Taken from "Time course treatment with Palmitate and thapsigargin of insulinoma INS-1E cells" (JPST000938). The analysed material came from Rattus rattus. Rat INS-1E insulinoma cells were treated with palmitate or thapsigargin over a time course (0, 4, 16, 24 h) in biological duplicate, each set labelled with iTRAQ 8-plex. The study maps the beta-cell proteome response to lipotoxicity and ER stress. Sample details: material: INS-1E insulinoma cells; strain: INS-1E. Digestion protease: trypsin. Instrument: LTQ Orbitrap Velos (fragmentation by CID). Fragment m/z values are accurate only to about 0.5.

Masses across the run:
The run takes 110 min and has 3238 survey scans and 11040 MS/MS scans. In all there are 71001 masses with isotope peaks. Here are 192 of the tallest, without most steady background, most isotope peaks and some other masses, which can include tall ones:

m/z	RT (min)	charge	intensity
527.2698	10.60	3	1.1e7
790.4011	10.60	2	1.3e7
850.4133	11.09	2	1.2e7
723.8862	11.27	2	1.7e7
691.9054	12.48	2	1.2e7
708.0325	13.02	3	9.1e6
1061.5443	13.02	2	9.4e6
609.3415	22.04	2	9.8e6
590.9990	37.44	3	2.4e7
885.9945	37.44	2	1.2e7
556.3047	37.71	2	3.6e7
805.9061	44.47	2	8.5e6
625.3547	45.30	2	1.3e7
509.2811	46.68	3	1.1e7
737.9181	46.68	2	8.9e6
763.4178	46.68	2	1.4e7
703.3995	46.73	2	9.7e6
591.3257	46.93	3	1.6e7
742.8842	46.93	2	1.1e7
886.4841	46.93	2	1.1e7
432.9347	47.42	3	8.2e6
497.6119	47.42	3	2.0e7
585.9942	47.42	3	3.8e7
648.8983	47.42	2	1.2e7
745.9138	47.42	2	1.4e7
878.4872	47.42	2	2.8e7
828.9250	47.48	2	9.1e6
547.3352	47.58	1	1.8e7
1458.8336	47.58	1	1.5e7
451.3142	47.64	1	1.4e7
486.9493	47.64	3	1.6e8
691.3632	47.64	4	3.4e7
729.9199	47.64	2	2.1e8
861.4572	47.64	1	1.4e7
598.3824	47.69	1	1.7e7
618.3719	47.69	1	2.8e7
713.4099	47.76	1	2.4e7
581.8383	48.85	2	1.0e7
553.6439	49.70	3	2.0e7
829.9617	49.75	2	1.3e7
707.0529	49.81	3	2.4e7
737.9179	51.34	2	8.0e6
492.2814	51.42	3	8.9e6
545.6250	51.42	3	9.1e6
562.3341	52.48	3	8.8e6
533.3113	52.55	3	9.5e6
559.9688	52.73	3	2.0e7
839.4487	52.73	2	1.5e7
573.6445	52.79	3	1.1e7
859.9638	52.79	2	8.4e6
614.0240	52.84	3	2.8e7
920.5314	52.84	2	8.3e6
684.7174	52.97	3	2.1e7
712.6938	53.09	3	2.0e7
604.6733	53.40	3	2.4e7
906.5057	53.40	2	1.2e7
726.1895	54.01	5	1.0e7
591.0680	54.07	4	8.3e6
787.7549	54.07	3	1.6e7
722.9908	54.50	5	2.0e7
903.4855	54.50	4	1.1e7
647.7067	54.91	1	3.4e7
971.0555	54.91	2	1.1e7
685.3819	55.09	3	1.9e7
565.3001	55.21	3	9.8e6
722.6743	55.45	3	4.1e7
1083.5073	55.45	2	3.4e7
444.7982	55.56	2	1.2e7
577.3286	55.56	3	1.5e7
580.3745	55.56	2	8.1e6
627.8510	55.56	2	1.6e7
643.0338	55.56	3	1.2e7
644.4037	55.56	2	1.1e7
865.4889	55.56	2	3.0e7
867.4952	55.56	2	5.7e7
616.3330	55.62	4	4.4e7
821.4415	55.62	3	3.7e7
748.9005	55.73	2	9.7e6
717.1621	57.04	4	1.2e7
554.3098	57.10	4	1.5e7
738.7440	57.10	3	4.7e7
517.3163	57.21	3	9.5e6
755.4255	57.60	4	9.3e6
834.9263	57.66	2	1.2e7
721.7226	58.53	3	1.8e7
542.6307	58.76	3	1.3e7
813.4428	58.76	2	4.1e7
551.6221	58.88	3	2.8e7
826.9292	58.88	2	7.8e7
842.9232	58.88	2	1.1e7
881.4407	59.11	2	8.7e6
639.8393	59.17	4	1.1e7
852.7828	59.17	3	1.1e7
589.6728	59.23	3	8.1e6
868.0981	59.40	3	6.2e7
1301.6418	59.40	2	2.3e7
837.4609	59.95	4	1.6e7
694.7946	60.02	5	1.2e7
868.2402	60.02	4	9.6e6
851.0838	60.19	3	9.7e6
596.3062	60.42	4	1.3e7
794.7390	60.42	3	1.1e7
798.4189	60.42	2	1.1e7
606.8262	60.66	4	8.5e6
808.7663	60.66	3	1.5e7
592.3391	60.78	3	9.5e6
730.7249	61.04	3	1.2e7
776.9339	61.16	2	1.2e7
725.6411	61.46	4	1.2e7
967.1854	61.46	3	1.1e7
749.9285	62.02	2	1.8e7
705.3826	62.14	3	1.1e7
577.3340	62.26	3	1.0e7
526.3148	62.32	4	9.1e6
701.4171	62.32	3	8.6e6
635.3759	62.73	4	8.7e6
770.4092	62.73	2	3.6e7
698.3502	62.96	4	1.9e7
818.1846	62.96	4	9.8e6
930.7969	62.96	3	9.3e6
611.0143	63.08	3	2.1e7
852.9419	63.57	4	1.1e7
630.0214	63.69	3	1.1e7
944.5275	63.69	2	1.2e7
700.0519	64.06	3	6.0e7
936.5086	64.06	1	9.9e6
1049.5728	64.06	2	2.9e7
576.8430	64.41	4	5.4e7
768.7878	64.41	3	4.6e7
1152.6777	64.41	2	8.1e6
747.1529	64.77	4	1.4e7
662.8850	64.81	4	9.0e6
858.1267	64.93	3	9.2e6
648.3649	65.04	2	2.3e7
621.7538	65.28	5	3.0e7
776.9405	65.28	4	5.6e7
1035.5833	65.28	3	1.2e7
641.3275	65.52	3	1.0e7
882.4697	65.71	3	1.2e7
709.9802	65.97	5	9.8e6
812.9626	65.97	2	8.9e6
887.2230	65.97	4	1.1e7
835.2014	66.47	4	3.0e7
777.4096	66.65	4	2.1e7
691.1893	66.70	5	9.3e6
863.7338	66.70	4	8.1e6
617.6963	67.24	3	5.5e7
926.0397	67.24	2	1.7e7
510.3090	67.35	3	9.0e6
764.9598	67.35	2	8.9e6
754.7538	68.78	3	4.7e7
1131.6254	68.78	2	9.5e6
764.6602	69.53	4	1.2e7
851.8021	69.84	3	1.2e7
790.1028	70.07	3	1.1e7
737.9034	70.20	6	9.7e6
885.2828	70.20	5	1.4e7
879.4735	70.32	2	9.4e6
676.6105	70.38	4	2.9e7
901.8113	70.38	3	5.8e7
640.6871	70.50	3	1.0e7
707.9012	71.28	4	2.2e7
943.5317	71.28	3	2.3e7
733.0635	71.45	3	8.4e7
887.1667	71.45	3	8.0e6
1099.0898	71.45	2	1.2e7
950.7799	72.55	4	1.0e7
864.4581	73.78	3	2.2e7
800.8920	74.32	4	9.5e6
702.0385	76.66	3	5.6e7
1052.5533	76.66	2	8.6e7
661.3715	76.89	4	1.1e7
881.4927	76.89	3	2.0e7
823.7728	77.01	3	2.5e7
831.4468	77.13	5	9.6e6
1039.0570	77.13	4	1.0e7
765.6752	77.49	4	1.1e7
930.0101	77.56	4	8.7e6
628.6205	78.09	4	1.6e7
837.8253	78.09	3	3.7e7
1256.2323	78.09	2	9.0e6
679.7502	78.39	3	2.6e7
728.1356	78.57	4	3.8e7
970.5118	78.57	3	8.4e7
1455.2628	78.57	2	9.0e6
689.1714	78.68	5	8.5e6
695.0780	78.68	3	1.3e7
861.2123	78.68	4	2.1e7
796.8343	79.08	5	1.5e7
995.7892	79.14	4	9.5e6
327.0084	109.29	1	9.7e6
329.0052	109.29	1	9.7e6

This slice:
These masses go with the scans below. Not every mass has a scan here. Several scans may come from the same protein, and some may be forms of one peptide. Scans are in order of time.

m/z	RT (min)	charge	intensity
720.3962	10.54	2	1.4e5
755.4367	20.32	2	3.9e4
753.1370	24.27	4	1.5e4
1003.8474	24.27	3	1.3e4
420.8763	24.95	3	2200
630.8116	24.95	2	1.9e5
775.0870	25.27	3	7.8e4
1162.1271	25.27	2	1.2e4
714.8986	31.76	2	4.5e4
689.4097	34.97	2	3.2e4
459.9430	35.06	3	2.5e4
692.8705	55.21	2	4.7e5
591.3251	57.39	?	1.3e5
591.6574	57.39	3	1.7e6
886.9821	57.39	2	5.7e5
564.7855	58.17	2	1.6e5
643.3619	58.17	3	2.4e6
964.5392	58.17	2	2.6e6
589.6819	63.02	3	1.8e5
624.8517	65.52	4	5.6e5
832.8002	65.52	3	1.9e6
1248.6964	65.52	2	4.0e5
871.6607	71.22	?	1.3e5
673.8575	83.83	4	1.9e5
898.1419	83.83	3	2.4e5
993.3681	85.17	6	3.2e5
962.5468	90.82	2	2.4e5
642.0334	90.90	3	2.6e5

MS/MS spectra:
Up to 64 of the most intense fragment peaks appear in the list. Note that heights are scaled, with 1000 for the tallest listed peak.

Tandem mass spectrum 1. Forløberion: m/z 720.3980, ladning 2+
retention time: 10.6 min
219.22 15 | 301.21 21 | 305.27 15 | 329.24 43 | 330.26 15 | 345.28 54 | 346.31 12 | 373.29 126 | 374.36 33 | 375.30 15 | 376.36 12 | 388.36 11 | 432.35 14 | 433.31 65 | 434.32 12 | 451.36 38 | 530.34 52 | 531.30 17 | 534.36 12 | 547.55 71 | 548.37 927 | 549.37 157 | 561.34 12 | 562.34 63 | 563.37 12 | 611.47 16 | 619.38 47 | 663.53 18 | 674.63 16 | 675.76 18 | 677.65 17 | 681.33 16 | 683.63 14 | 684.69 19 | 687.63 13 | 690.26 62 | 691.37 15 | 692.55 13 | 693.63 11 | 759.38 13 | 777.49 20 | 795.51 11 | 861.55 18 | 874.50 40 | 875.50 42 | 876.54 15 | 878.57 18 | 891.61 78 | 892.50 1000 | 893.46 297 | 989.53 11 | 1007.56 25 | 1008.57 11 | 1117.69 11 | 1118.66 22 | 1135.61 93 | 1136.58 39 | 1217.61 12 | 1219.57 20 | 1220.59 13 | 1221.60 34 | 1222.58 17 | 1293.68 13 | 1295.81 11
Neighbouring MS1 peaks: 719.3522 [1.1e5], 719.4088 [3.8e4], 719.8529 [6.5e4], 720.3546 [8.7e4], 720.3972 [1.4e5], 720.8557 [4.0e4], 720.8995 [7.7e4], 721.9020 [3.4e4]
First choice: [+304.2054]-QEQSDPK[+304.2054]
Confidence: 99%
Could also be: none close
Protein: Protein PRRC2A (Prrc2a, Q6MG48, Rattus norvegicus)
Assigned peaks: y1 = 451.36, y2 = 548.37, y6 = 1007.56, b2 = 562.34, b3 = 690.26, b4 = 777.49, b5 = 892.50, y2-H2O = 530.34, b5-H2O = 874.50, b5-NH3 = 875.50, y2-H2O+i = 531.30, y2+i = 549.37, b2+i = 563.37, b3+i = 691.37, b5-NH3+i = 876.54, b5+i = 893.46, y6+i = 1008.57

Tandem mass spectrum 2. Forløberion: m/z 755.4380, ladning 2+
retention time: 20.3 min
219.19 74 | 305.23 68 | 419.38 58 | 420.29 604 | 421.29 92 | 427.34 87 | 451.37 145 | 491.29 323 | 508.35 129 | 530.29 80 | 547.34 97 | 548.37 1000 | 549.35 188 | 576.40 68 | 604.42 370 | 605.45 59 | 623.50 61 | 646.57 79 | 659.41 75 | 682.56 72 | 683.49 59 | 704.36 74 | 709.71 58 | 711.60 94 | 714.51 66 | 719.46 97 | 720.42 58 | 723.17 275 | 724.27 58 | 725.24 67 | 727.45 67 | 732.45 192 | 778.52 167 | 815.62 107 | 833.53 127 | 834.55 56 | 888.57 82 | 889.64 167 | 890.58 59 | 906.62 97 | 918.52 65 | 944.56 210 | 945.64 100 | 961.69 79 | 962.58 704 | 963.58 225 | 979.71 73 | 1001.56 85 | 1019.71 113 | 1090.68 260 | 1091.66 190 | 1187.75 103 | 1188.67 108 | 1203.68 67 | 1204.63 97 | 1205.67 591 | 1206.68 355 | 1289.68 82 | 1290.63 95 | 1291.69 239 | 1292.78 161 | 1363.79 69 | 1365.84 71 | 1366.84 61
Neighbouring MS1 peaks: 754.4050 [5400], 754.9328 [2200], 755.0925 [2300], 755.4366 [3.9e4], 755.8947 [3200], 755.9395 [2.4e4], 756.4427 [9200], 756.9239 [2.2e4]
First choice: [+304.2054]-DALQTEPK[+304.2054]
Confidence: 99%
Could also be: none close
Protein: C2 domain containing 3 centriole elongation regulator (C2cd3, A0ABK0LBS4, Rattus norvegicus)
Assigned peaks: y1 = 451.37, y2 = 548.37, y4 = 778.52, y5 = 906.62, y6 = 1019.71, y7 = 1090.68, b1 = 420.29, b2 = 491.29, b3 = 604.42, b4 = 732.45, b5 = 833.53, b6 = 962.58, y3-H2O = 659.41, y5-H2O = 888.57, y5-NH3 = 889.64, y6-H2O = 1001.56, b4-H2O = 714.51, b6-H2O = 944.56, a3 = 576.40, b1+i = 421.29, y2+i = 549.35, b3+i = 605.45, b5+i = 834.55, y5-NH3+i = 890.58, b6-H2O+i = 945.64, b6+i = 963.58, y7+i = 1091.66

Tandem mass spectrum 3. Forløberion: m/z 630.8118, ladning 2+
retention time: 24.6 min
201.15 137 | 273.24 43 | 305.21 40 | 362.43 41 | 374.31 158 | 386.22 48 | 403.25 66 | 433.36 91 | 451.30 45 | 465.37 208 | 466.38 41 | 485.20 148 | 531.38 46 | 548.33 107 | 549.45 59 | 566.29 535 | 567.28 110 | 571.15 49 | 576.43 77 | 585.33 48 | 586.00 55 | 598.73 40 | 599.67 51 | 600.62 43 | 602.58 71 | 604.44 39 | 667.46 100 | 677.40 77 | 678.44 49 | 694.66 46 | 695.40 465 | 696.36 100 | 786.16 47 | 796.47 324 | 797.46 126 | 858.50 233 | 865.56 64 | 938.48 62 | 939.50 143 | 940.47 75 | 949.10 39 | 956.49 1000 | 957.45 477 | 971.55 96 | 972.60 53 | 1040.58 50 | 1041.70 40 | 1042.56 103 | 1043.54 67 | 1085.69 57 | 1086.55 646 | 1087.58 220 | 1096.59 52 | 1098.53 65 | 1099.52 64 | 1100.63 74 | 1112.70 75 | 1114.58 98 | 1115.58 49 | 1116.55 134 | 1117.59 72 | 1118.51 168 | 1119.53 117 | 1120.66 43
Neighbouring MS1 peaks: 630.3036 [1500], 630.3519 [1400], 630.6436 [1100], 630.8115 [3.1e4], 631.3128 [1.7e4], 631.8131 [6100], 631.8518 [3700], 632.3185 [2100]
First choice: [+304.2054]-C[+57.0215]TEYLDR
Confidence: 99%
Could also be: none close
Protein: Vacuolar protein sorting 4 homolog B (Vps4b, A0ABK0L781, Rattus norvegicus)
Assigned peaks: y3 = 403.25, y6 = 796.47, b1 = 465.37, b4 = 858.50, b5 = 971.55, b6 = 1086.55, y2-NH3 = 273.24, y3-NH3 = 386.22, a3 = 667.46, b2-H2O or y4-H2O = 548.33, y4 or b2 = 566.29, y5 or b3 = 695.40, b1+i = 466.38, y6+i = 797.46, b5+i = 972.60, b6+i = 1087.58

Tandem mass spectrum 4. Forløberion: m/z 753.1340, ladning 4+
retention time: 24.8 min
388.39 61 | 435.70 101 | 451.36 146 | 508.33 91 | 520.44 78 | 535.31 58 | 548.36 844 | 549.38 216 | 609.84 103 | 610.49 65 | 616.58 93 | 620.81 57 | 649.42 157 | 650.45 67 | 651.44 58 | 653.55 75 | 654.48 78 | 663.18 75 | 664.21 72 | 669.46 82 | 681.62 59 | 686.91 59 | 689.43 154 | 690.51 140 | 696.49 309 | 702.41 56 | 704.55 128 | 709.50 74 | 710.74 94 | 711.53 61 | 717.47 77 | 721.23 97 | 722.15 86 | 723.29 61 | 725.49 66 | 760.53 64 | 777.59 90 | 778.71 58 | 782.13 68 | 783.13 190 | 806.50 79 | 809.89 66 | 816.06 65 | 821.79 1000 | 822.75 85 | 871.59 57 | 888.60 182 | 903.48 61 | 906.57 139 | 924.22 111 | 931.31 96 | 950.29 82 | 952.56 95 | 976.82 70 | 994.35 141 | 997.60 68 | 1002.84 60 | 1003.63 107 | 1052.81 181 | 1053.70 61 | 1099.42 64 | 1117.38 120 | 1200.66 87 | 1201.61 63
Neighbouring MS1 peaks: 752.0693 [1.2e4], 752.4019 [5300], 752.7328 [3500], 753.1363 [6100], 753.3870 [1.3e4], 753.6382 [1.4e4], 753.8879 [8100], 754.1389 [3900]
First choice: [+304.2054]-ANRTEENVSDGSPNAGTVEQTPK[+304.2054]
Confidence: 99%
Could also be: none close
Protein: Cyclin-dependent kinase inhibitor 1B (Cdkn1b, A0ABK0LCD0, Rattus norvegicus)
Assigned peaks: y1 = 451.36, y2 = 548.36, y3 = 649.42, y4 = 777.59, y5 = 906.57, b8²⁺ = 609.84, b9²⁺ = 653.55, b10²⁺ = 710.74, b12²⁺ = 783.13, b15²⁺ = 924.22, b16²⁺ = 952.56, b18²⁺ = 1052.81, b19²⁺ = 1117.38, y4-NH3 = 760.53, b8-H2O = 1200.66, b14²⁺ or y5-H2O = 888.60, y2+i = 549.38, y3+i = 650.45, y4+i = 778.71

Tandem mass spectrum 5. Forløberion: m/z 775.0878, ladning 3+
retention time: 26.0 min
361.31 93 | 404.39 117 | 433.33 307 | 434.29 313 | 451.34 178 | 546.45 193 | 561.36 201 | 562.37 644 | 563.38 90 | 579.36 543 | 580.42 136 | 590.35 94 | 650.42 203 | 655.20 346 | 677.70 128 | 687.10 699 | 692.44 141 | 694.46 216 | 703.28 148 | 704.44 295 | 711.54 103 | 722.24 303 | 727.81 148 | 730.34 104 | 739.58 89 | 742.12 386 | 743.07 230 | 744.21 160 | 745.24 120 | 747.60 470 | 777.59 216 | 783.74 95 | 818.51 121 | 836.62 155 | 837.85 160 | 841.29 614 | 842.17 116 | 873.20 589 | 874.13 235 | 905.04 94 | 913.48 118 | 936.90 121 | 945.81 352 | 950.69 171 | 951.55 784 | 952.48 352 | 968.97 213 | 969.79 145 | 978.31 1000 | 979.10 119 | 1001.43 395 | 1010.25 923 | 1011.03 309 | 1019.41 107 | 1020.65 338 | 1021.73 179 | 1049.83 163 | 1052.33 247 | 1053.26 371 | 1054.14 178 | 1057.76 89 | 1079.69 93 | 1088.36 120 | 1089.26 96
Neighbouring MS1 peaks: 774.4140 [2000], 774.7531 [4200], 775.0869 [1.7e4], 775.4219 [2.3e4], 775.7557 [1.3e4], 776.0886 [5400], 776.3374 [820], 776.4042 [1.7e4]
First choice: [+304.2054]-ESESVDK[+304.2054]VM[+15.9949]DQK[+304.2054]
Confidence: 99%
Could also be: none close
Protein: Heterogeneous nuclear ribonucleoprotein D0 (Hnrnpd, Q9JJ54, Rattus norvegicus)
Assigned peaks: y1 = 451.34, y2 = 579.36, y3 = 694.46, y6²⁺ = 687.10, y11²⁺ = 945.81, b1 = 434.29, b3 = 650.42, b6 = 951.55, b7²⁺ = 692.44, b8²⁺ = 742.12, b10²⁺ = 873.20, y1-H2O = 433.33, y2-H2O = 561.36, y2+i = 580.42, b6+i = 952.48

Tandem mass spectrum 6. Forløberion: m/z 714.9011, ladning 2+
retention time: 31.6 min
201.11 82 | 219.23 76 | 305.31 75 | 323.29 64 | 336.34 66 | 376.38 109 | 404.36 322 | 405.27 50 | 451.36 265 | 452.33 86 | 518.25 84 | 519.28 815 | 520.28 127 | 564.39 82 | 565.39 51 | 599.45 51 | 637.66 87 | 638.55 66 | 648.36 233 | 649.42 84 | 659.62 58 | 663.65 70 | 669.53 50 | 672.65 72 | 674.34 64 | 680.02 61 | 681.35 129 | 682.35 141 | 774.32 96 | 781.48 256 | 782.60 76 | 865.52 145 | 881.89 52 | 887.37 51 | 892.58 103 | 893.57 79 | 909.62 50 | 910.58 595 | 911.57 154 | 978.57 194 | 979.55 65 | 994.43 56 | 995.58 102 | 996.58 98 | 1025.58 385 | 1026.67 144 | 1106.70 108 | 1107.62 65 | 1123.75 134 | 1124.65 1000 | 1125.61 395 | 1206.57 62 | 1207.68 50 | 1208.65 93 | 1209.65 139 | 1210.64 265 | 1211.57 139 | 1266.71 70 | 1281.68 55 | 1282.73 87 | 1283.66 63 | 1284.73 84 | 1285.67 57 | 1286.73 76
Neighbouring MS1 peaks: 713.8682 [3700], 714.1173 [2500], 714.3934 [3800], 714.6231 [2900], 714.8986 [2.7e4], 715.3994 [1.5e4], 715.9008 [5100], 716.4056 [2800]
First choice: [+304.2054]-VDEGC[+57.0215]LK[+304.2054]
Confidence: 98%
Could also be: none close
Protein: Diacylglycerol kinase (Dgke, A0A096UWG9, Rattus norvegicus)
Assigned peaks: y1 = 451.36, y2 = 564.39, y4 = 781.48, y5 = 910.58, y6 = 1025.58, b1 = 404.36, b2 = 519.28, b3 = 648.36, b5 = 865.52, b6 = 978.57, y5-H2O = 892.58, a1 = 376.38, b1+i = 405.27, y1+i = 452.33, b2+i = 520.28, b3+i = 649.42, y4+i = 782.60, y5+i = 911.57, b6+i = 979.55, y6+i = 1026.67

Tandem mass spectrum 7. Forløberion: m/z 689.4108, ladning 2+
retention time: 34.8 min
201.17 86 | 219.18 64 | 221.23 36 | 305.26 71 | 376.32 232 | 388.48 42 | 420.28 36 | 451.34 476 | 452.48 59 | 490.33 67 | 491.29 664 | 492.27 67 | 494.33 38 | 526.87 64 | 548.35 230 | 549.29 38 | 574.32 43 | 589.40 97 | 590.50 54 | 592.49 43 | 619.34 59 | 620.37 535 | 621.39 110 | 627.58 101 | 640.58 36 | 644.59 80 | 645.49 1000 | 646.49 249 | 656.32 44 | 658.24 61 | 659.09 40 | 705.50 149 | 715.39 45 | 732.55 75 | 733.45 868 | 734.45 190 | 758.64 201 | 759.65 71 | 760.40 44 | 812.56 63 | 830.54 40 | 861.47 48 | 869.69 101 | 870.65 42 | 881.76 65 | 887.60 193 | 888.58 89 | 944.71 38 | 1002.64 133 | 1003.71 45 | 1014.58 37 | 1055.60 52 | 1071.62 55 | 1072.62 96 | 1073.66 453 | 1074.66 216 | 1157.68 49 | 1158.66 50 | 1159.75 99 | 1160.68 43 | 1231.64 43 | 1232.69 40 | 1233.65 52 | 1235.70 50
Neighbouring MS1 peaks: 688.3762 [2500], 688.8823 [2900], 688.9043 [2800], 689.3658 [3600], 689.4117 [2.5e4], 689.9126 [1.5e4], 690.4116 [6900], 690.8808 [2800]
First choice: [+304.2054]-ADELPPK[+304.2054]
Confidence: 99%
Could also be: none close
Protein: Protein PRRC2A (Prrc2a, Q6MG48, Rattus norvegicus)
Assigned peaks: y1 = 451.34, y2 = 548.35, y3 = 645.49, y4 = 758.64, y5 = 887.60, y6 = 1002.64, b1 = 376.32, b2 = 491.29, b3 = 620.37, b4 = 733.45, b5 = 830.54, y3-H2O = 627.58, b4-H2O = 715.39, b5-H2O = 812.56, a3 = 592.49, a4 = 705.50, y1+i = 452.48, b2+i = 492.27, y2+i = 549.29, b3+i = 621.39, y3+i = 646.49, b4+i = 734.45, y4+i = 759.65, y5+i = 888.58, y6+i = 1003.71

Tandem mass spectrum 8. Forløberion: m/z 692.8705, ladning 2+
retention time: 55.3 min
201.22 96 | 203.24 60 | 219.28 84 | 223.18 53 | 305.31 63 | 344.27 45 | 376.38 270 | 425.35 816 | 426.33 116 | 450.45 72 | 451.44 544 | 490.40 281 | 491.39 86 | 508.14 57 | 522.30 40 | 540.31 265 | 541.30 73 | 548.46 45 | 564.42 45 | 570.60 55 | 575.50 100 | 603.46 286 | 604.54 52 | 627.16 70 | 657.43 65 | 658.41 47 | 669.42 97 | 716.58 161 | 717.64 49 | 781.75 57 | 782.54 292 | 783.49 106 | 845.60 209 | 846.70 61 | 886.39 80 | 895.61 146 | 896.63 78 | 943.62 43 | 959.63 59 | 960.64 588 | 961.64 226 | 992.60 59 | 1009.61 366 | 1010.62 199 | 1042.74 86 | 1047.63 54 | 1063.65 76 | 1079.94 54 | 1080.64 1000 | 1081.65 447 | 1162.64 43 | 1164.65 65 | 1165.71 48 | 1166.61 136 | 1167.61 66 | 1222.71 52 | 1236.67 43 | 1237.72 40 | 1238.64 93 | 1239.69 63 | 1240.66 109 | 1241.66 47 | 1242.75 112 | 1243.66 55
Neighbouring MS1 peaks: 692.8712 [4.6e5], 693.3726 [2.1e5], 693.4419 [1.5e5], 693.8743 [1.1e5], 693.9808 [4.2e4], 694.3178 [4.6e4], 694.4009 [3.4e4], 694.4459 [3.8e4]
First choice: [+304.2054]-ANILEDSYR
Confidence: 99%
Could also be: none close
Protein: E3 ubiquitin-protein ligase NEDD4 (Nedd4, Q62940, Rattus norvegicus)
Assigned peaks: y3 = 425.35, y4 = 540.31, y5 = 669.42, y6 = 782.54, y7 = 895.61, y8 = 1009.61, b1 = 376.38, b2 = 490.40, b3 = 603.46, b4 = 716.58, b5 = 845.60, b6 = 960.64, b7 = 1047.63, y4-H2O = 522.30, y8-NH3 = 992.60, b6-NH3 = 943.62, a3 = 575.50, y3+i = 426.33, b2+i = 491.39, y4+i = 541.30, b3+i = 604.54, b4+i = 717.64, y6+i = 783.49, b5+i = 846.70, y7+i = 896.63, b6+i = 961.64, y8+i = 1010.62

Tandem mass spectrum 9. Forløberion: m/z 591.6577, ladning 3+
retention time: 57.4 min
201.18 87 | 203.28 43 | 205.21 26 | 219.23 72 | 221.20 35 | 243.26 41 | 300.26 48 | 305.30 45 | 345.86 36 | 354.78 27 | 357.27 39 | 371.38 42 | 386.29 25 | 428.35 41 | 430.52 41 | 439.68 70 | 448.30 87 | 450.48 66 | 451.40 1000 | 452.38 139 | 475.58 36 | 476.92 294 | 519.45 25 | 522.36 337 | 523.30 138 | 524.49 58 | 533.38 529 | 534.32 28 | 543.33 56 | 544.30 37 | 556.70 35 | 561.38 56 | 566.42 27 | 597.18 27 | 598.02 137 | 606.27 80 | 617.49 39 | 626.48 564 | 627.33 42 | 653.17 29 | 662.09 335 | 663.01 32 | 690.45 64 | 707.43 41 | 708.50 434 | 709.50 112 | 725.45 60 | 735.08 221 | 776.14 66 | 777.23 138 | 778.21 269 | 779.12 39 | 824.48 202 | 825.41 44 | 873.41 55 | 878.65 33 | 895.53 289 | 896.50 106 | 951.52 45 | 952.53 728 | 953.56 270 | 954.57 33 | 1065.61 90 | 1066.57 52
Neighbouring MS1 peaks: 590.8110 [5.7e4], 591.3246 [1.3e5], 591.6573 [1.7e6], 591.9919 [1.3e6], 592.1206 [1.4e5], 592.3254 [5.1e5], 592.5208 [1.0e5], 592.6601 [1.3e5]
First choice: [+304.2054]-W[+31.9898]SDVAGLEGAK[+304.2054]
Confidence: 90%
Could also be: none close
Protein: Vacuolar protein sorting 4 homolog B (Vps4b, A0ABK0L781, Rattus norvegicus)
Assigned peaks: y1 = 451.40, y2 = 522.36, y4 = 708.50, y4²⁺ = 354.78, y6 = 878.65, y7²⁺ = 475.58, b3 = 725.45, b4 = 824.48, b5 = 895.53, b5²⁺ = 448.30, b6 = 952.53, b6²⁺ = 476.92, b7 = 1065.61, b7²⁺ = 533.38, b8²⁺ = 598.02, b10²⁺ = 662.09, y4-H2O = 690.45, b3-H2O = 707.43, y1+i = 452.38, y4+i = 709.50, b4+i = 825.41, b5+i = 896.50, b6+i = 953.56, b7+i = 1066.57

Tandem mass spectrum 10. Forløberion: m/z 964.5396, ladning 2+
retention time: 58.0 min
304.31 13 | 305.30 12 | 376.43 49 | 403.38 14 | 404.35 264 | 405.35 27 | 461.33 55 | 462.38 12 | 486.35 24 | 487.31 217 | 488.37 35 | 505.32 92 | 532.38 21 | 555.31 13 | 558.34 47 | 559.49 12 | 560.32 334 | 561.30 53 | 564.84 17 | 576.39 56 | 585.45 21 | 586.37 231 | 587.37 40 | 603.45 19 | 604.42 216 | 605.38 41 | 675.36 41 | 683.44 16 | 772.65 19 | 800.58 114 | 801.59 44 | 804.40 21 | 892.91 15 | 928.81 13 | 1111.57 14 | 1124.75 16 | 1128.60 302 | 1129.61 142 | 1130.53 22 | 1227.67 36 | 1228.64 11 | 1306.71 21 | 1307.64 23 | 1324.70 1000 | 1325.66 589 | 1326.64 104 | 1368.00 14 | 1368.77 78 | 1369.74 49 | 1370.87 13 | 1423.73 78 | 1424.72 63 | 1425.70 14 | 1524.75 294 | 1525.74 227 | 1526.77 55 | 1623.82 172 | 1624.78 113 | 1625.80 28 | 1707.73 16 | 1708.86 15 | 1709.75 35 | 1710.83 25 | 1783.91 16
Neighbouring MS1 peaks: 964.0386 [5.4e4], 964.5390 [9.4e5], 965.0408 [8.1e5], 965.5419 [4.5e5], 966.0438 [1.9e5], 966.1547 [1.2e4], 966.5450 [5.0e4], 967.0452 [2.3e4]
First choice: [+304.2054]-VTVPVPAGVEDGQTVR
Confidence: 99%
Could also be: none close
Protein: DnaJ homolog subfamily A member 3, mitochondrial (Dnaja3, A6K4R9, Rattus norvegicus)
Assigned peaks: y5 = 560.32, y6 = 675.36, y7 = 804.40, y11 = 1128.60, y12 = 1227.67, y13 = 1324.70, y14 = 1423.73, y15 = 1524.75, b1 = 404.35, b2 = 505.32, b3 = 604.42, b5 = 800.58, b9 = 1124.75, b11 = 1368.77, y4-NH3 = 486.35, y13-H2O = 1306.71, y13-NH3 = 1307.64, b2-H2O = 487.31, b3-H2O = 586.37, b4-H2O = 683.44, a1 = 376.43, a3 = 576.39, b1+i = 405.35, b2-H2O+i = 488.37, y5+i = 561.30, b5+i = 801.59, y11+i = 1129.61, y12+i = 1228.64, y13+i = 1325.66, b11+i = 1369.74, y14+i = 1424.72, y15+i = 1525.74

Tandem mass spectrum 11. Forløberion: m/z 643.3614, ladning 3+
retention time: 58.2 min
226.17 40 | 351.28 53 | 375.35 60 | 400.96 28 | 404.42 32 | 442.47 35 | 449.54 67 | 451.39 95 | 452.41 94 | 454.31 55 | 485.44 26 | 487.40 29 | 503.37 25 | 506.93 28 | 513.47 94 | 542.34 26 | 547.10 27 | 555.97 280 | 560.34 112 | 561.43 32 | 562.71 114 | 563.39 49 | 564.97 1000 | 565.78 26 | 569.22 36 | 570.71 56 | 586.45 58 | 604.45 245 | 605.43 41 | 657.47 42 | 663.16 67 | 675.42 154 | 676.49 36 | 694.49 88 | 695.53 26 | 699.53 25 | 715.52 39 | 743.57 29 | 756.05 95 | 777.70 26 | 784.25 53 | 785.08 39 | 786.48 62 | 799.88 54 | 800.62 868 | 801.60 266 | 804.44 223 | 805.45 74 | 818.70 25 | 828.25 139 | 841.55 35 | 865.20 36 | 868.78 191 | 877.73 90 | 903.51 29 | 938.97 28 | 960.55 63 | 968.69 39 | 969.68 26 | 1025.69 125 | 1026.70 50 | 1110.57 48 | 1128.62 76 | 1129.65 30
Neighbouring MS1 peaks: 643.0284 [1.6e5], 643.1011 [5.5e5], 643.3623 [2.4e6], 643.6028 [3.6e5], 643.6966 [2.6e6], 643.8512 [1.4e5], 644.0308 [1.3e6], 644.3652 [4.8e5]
Same neutral mass as scan 10, at another charge and at about the same time. Shared peaks include that scan's b1, b3, b5, y5, y6, y7 and y11.
First choice: [+304.2054]-VTVPVPAGVEDGQTVR
Confidence: 99%
Could also be: none close
Protein: DnaJ homolog subfamily A member 3, mitochondrial (Dnaja3, A6K4R9, Rattus norvegicus)
Assigned peaks: y3 = 375.35, y4 = 503.37, y5 = 560.34, y6 = 675.42, y7 = 804.44, y8 = 903.51, y9 = 960.55, y11 = 1128.62, y11²⁺ = 564.97, b1 = 404.42, b3 = 604.45, b5 = 800.62, b7 = 968.69, b8 = 1025.69, b8²⁺ = 513.47, b9²⁺ = 562.71, b14²⁺ = 828.25, b15²⁺ = 877.73, y5-H2O = 542.34, y6-H2O = 657.47, y7-H2O = 786.48, y11-H2O = 1110.57, y11-H2O²⁺ = 555.97, b2-H2O = 487.40, b3-H2O = 586.45, b15-H2O²⁺ = 868.78, y5+i = 561.43, b3+i = 605.43, y6+i = 676.49, b5+i = 801.60, y7+i = 805.45, b7+i = 969.68, b8+i = 1026.70, y11+i = 1129.65

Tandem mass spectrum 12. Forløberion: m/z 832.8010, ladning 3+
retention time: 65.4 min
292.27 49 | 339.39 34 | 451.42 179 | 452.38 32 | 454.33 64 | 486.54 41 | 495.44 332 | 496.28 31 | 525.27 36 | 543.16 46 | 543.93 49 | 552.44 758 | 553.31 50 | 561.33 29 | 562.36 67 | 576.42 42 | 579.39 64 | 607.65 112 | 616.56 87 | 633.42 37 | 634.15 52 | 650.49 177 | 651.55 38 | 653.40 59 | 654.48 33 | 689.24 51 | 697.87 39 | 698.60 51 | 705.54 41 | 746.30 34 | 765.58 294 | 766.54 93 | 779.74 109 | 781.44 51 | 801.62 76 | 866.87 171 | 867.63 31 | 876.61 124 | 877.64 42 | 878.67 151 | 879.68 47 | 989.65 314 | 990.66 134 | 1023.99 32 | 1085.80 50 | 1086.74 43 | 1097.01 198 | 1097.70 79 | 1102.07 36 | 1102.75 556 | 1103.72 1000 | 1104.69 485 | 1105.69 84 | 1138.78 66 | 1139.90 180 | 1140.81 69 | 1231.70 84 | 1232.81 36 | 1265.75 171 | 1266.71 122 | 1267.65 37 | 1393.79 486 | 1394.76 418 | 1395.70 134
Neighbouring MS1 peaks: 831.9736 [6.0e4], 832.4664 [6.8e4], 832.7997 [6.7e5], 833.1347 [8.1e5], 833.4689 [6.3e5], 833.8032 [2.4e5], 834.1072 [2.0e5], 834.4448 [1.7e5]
First choice: [+304.2054]-SLAEGNLLYQPQLDAQK[+304.2054]
Confidence: 99%
Could also be: none close
Protein: VPS37B subunit of ESCRT-I (Vps37b, D3ZU64, Rattus norvegicus)
Assigned peaks: y1 = 451.42, y2 = 579.39, y3 = 650.49, y4 = 765.58, y5 = 878.67, y7 = 1103.72, y8 = 1231.70, y8²⁺ = 616.56, b3 = 576.42, b4 = 705.54, b6 = 876.61, b7 = 989.65, b7²⁺ = 495.44, b8 = 1102.75, b9 = 1265.75, b10 = 1393.79, b13²⁺ = 866.87, y8-H2O²⁺ = 607.65, y1+i = 452.38, y3+i = 651.55, y4+i = 766.54, b6+i = 877.64, y5+i = 879.68, b7+i = 990.66, y7+i = 1104.69, y8+i = 1232.81, b9+i = 1266.71

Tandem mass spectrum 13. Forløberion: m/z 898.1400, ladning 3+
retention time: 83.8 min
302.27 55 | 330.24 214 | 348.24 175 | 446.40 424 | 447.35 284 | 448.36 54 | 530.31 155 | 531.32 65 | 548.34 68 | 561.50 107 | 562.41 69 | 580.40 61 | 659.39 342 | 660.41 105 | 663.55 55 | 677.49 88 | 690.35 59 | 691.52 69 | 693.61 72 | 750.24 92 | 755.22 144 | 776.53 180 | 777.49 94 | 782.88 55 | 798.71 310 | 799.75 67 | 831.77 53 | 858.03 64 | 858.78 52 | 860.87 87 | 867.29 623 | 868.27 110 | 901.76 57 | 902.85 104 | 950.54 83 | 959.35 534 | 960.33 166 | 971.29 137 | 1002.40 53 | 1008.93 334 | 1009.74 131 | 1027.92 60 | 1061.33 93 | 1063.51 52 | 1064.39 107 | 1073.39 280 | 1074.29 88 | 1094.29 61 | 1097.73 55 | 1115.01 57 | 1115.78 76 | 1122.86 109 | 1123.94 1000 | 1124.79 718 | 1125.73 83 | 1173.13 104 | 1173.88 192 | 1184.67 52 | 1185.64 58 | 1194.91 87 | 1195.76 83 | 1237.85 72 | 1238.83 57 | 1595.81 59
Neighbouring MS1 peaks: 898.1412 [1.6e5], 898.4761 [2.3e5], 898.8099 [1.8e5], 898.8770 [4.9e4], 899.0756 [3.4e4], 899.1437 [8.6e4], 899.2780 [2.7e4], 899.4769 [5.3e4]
First choice: [+42.0106]-ASFVTEVLAHSGSLEK[+304.2054]EDLGTR
Confidence: 99%
Could also be: none close
Protein: Centromere/kinetochore protein zw10 homolog (Zw10, Q4V8C2, Rattus norvegicus)
Assigned peaks: y4 = 446.40, y5 = 561.50, y6 = 690.35, y7 = 1122.86, y11²⁺ = 755.22, y12²⁺ = 798.71, y13²⁺ = 867.29, y14²⁺ = 902.85, y15²⁺ = 959.35, y16²⁺ = 1008.93, y17²⁺ = 1073.39, y18²⁺ = 1123.94, y19²⁺ = 1173.13, y19³⁺ = 782.88, y20³⁺ = 831.77, y21³⁺ = 860.87, b3 = 348.24, b5 = 548.34, b6 = 677.49, b7 = 776.53, b10 = 1097.73, b11 = 1184.67, b16²⁺ = 1002.40, y13-H2O²⁺ = 858.03, y17-H2O²⁺ = 1064.39, y20-H2O²⁺ = 1237.85, b3-H2O = 330.24, b5-H2O = 530.31, b6-H2O = 659.39, b5-H2O+i = 531.32, b6-H2O+i = 660.41, b7+i = 777.49

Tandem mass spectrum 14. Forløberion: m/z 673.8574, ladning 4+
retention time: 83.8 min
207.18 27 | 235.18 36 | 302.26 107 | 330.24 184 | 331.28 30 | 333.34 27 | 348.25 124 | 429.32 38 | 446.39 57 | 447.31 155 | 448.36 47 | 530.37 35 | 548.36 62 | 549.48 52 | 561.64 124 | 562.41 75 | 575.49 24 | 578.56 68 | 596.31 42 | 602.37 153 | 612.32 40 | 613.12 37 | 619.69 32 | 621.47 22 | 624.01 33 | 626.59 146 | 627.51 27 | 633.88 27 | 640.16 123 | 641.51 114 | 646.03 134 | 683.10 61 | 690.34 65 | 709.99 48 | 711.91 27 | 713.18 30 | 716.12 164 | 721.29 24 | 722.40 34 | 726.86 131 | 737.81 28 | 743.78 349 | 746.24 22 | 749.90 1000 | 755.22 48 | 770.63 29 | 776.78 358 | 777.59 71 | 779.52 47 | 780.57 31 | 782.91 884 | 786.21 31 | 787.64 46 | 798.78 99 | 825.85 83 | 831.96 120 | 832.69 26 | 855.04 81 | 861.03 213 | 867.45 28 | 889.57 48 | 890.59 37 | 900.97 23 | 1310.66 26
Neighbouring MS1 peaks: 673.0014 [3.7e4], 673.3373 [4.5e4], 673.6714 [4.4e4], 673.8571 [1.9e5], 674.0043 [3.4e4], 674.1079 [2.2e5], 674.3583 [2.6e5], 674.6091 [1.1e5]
The same neutral mass as scan 13, at another charge and at about the same time. The peaks in common include scan 13's b3, b5, y4, y6, y11²⁺, y12²⁺ and y19³⁺.
First choice: [+42.0106]-ASFVTEVLAHSGSLEK[+304.2054]EDLGTR
Confidence: 99%
Could also be: none close
Protein: Centromere/kinetochore protein zw10 homolog (Zw10, Q4V8C2, Rattus norvegicus)
Assigned peaks: y3 = 333.34, y4 = 446.39, y6 = 690.34, y8²⁺ = 626.59, y9²⁺ = 683.10, y10²⁺ = 726.86, y11²⁺ = 755.22, y12²⁺ = 798.78, y14³⁺ = 602.37, y15³⁺ = 640.16, y17³⁺ = 716.12, y19³⁺ = 782.91, b3 = 348.25, b4 = 447.31, b5 = 548.36, b8 = 889.57, b12²⁺ = 621.47, b15²⁺ = 786.21, b3-H2O = 330.24, b5-H2O = 530.37, y5 or y7²⁺ = 561.64, b18³⁺ or y18³⁺ = 749.90, y20-H2O³⁺ or y20-NH3³⁺ = 825.85, b4+i = 448.36

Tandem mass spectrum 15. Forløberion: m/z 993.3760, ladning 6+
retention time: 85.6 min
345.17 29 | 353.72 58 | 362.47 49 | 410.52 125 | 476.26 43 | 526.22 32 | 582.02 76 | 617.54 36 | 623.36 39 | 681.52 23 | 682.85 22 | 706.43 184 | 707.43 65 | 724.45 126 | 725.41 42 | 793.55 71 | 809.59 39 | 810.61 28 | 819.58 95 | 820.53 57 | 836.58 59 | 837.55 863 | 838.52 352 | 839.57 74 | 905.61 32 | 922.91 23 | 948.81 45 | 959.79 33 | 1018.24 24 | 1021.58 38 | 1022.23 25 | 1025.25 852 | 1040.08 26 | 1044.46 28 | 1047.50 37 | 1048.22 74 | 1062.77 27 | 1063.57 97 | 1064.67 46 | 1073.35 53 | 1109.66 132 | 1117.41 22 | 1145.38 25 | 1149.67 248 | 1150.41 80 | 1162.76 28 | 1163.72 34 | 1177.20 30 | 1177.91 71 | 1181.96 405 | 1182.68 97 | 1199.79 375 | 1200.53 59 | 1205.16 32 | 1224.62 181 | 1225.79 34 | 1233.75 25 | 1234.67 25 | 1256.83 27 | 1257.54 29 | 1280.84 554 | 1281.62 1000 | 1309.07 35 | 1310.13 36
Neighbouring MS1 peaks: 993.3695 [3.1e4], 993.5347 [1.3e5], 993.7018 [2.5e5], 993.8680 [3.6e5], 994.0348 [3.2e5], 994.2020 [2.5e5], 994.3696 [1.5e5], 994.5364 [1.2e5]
First choice: not identified

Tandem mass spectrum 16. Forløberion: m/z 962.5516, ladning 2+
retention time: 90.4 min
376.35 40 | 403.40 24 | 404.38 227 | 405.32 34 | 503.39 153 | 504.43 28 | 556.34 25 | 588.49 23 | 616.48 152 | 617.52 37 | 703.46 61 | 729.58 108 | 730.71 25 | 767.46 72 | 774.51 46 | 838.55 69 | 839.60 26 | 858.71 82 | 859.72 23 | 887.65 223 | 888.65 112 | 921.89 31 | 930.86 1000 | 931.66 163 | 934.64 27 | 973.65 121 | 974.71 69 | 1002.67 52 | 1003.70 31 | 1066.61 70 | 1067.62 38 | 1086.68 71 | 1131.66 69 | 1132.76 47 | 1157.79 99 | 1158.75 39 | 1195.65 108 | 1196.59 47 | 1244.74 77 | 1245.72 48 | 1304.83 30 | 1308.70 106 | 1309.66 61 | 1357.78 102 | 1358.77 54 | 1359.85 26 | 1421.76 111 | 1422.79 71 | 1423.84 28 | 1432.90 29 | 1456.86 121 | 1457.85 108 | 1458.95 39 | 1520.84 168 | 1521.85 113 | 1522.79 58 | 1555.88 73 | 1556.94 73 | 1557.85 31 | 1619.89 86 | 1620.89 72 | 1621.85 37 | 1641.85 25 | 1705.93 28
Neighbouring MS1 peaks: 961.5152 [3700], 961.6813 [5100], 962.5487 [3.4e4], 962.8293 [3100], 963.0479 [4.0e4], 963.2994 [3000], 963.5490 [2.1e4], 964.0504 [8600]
First choice: [+304.2054]-VVLLEDLAFQM[+15.9949]GLR
Confidence: 90%
Could also be: none close
Protein: DDRGK domain-containing protein 1 (Ddrgk1, D3ZAS9, Rattus norvegicus)
Assigned peaks: y6 = 767.46, y7 = 838.55, y9 = 1066.61, y10 = 1195.65, y11 = 1308.70, y12 = 1421.76, y13 = 1520.84, b1 = 404.38, b2 = 503.39, b3 = 616.48, b4 = 729.58, b5 = 858.71, b6 = 973.65, b7 = 1086.68, b8 = 1157.79, b9 = 1304.83, b10 = 1432.90, y8-NH3 = 934.64, b12-NH3 = 1619.89, a1 = 376.35, a3 = 588.49, b1+i = 405.32, b2+i = 504.43, b3+i = 617.52, b4+i = 730.71, y7+i = 839.60, b5+i = 859.72, b6+i = 974.71, y9+i = 1067.62, b8+i = 1158.75, y10+i = 1196.59, y11+i = 1309.66, y12+i = 1422.79, y13+i = 1521.85, b12-NH3+i = 1620.89

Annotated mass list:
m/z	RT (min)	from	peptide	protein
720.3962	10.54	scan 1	[+304.2054]-QEQSDPK[+304.2054]	Prrc2a
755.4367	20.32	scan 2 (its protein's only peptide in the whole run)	[+304.2054]-DALQTEPK[+304.2054]	C2cd3 (rests on one peptide)
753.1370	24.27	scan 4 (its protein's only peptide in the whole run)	[+304.2054]-ANRTEENVSDGSPNAGTVEQTPK[+304.2054]	Cdkn1b (rests on one peptide)
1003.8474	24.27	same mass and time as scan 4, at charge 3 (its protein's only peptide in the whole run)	[+304.2054]-ANRTEENVSDGSPNAGTVEQTPK[+304.2054]	Cdkn1b (rests on one peptide)
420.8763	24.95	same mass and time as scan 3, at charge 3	[+304.2054]-C[+57.0215]TEYLDR	Vps4b
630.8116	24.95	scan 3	[+304.2054]-C[+57.0215]TEYLDR	Vps4b
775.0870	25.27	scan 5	[+304.2054]-ESESVDK[+304.2054]VM[+15.9949]DQK[+304.2054]	Hnrnpd
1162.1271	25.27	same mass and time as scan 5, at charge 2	[+304.2054]-ESESVDK[+304.2054]VM[+15.9949]DQK[+304.2054]	Hnrnpd
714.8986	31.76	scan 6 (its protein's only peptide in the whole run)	[+304.2054]-VDEGC[+57.0215]LK[+304.2054]	Dgke (rests on one peptide)
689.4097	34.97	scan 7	[+304.2054]-ADELPPK[+304.2054]	Prrc2a
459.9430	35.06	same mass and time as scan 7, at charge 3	[+304.2054]-ADELPPK[+304.2054]	Prrc2a
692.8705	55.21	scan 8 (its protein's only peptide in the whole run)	[+304.2054]-ANILEDSYR	Nedd4 (rests on one peptide)
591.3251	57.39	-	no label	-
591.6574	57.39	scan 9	[+304.2054]-W[+31.9898]SDVAGLEGAK[+304.2054]	Vps4b
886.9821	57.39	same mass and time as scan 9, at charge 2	[+304.2054]-W[+31.9898]SDVAGLEGAK[+304.2054]	Vps4b
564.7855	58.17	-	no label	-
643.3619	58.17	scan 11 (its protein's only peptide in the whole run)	[+304.2054]-VTVPVPAGVEDGQTVR	Dnaja3 (rests on one peptide)
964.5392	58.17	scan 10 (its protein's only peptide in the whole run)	[+304.2054]-VTVPVPAGVEDGQTVR	Dnaja3 (rests on one peptide)
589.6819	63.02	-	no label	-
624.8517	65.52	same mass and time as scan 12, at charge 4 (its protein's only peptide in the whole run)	[+304.2054]-SLAEGNLLYQPQLDAQK[+304.2054]	Vps37b (rests on one peptide)
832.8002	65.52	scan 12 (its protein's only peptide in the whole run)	[+304.2054]-SLAEGNLLYQPQLDAQK[+304.2054]	Vps37b (rests on one peptide)
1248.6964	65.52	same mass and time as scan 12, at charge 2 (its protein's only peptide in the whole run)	[+304.2054]-SLAEGNLLYQPQLDAQK[+304.2054]	Vps37b (rests on one peptide)
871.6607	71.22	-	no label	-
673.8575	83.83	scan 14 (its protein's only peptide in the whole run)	[+42.0106]-ASFVTEVLAHSGSLEK[+304.2054]EDLGTR	Zw10 (rests on one peptide)
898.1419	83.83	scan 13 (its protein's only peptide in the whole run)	[+42.0106]-ASFVTEVLAHSGSLEK[+304.2054]EDLGTR	Zw10 (rests on one peptide)
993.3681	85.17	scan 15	no label	-
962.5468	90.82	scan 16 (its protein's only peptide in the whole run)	[+304.2054]-VVLLEDLAFQM[+15.9949]GLR	Ddrgk1 (rests on one peptide)
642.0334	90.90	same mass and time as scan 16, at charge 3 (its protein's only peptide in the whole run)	[+304.2054]-VVLLEDLAFQM[+15.9949]GLR	Ddrgk1 (rests on one peptide)

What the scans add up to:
- Scans 1 and 7: 2 peptides of Protein PRRC2A (Prrc2a, Q6MG48, Rattus norvegicus). These scans cover residues 90-96 and 965-971 of its 2161 residues.
- Scans 3 and 9: 2 peptides of Vacuolar protein sorting 4 homolog B (Vps4b, A0ABK0L781, Rattus norvegicus). These scans cover residues 79-85 and 150-160 of its 461 residues.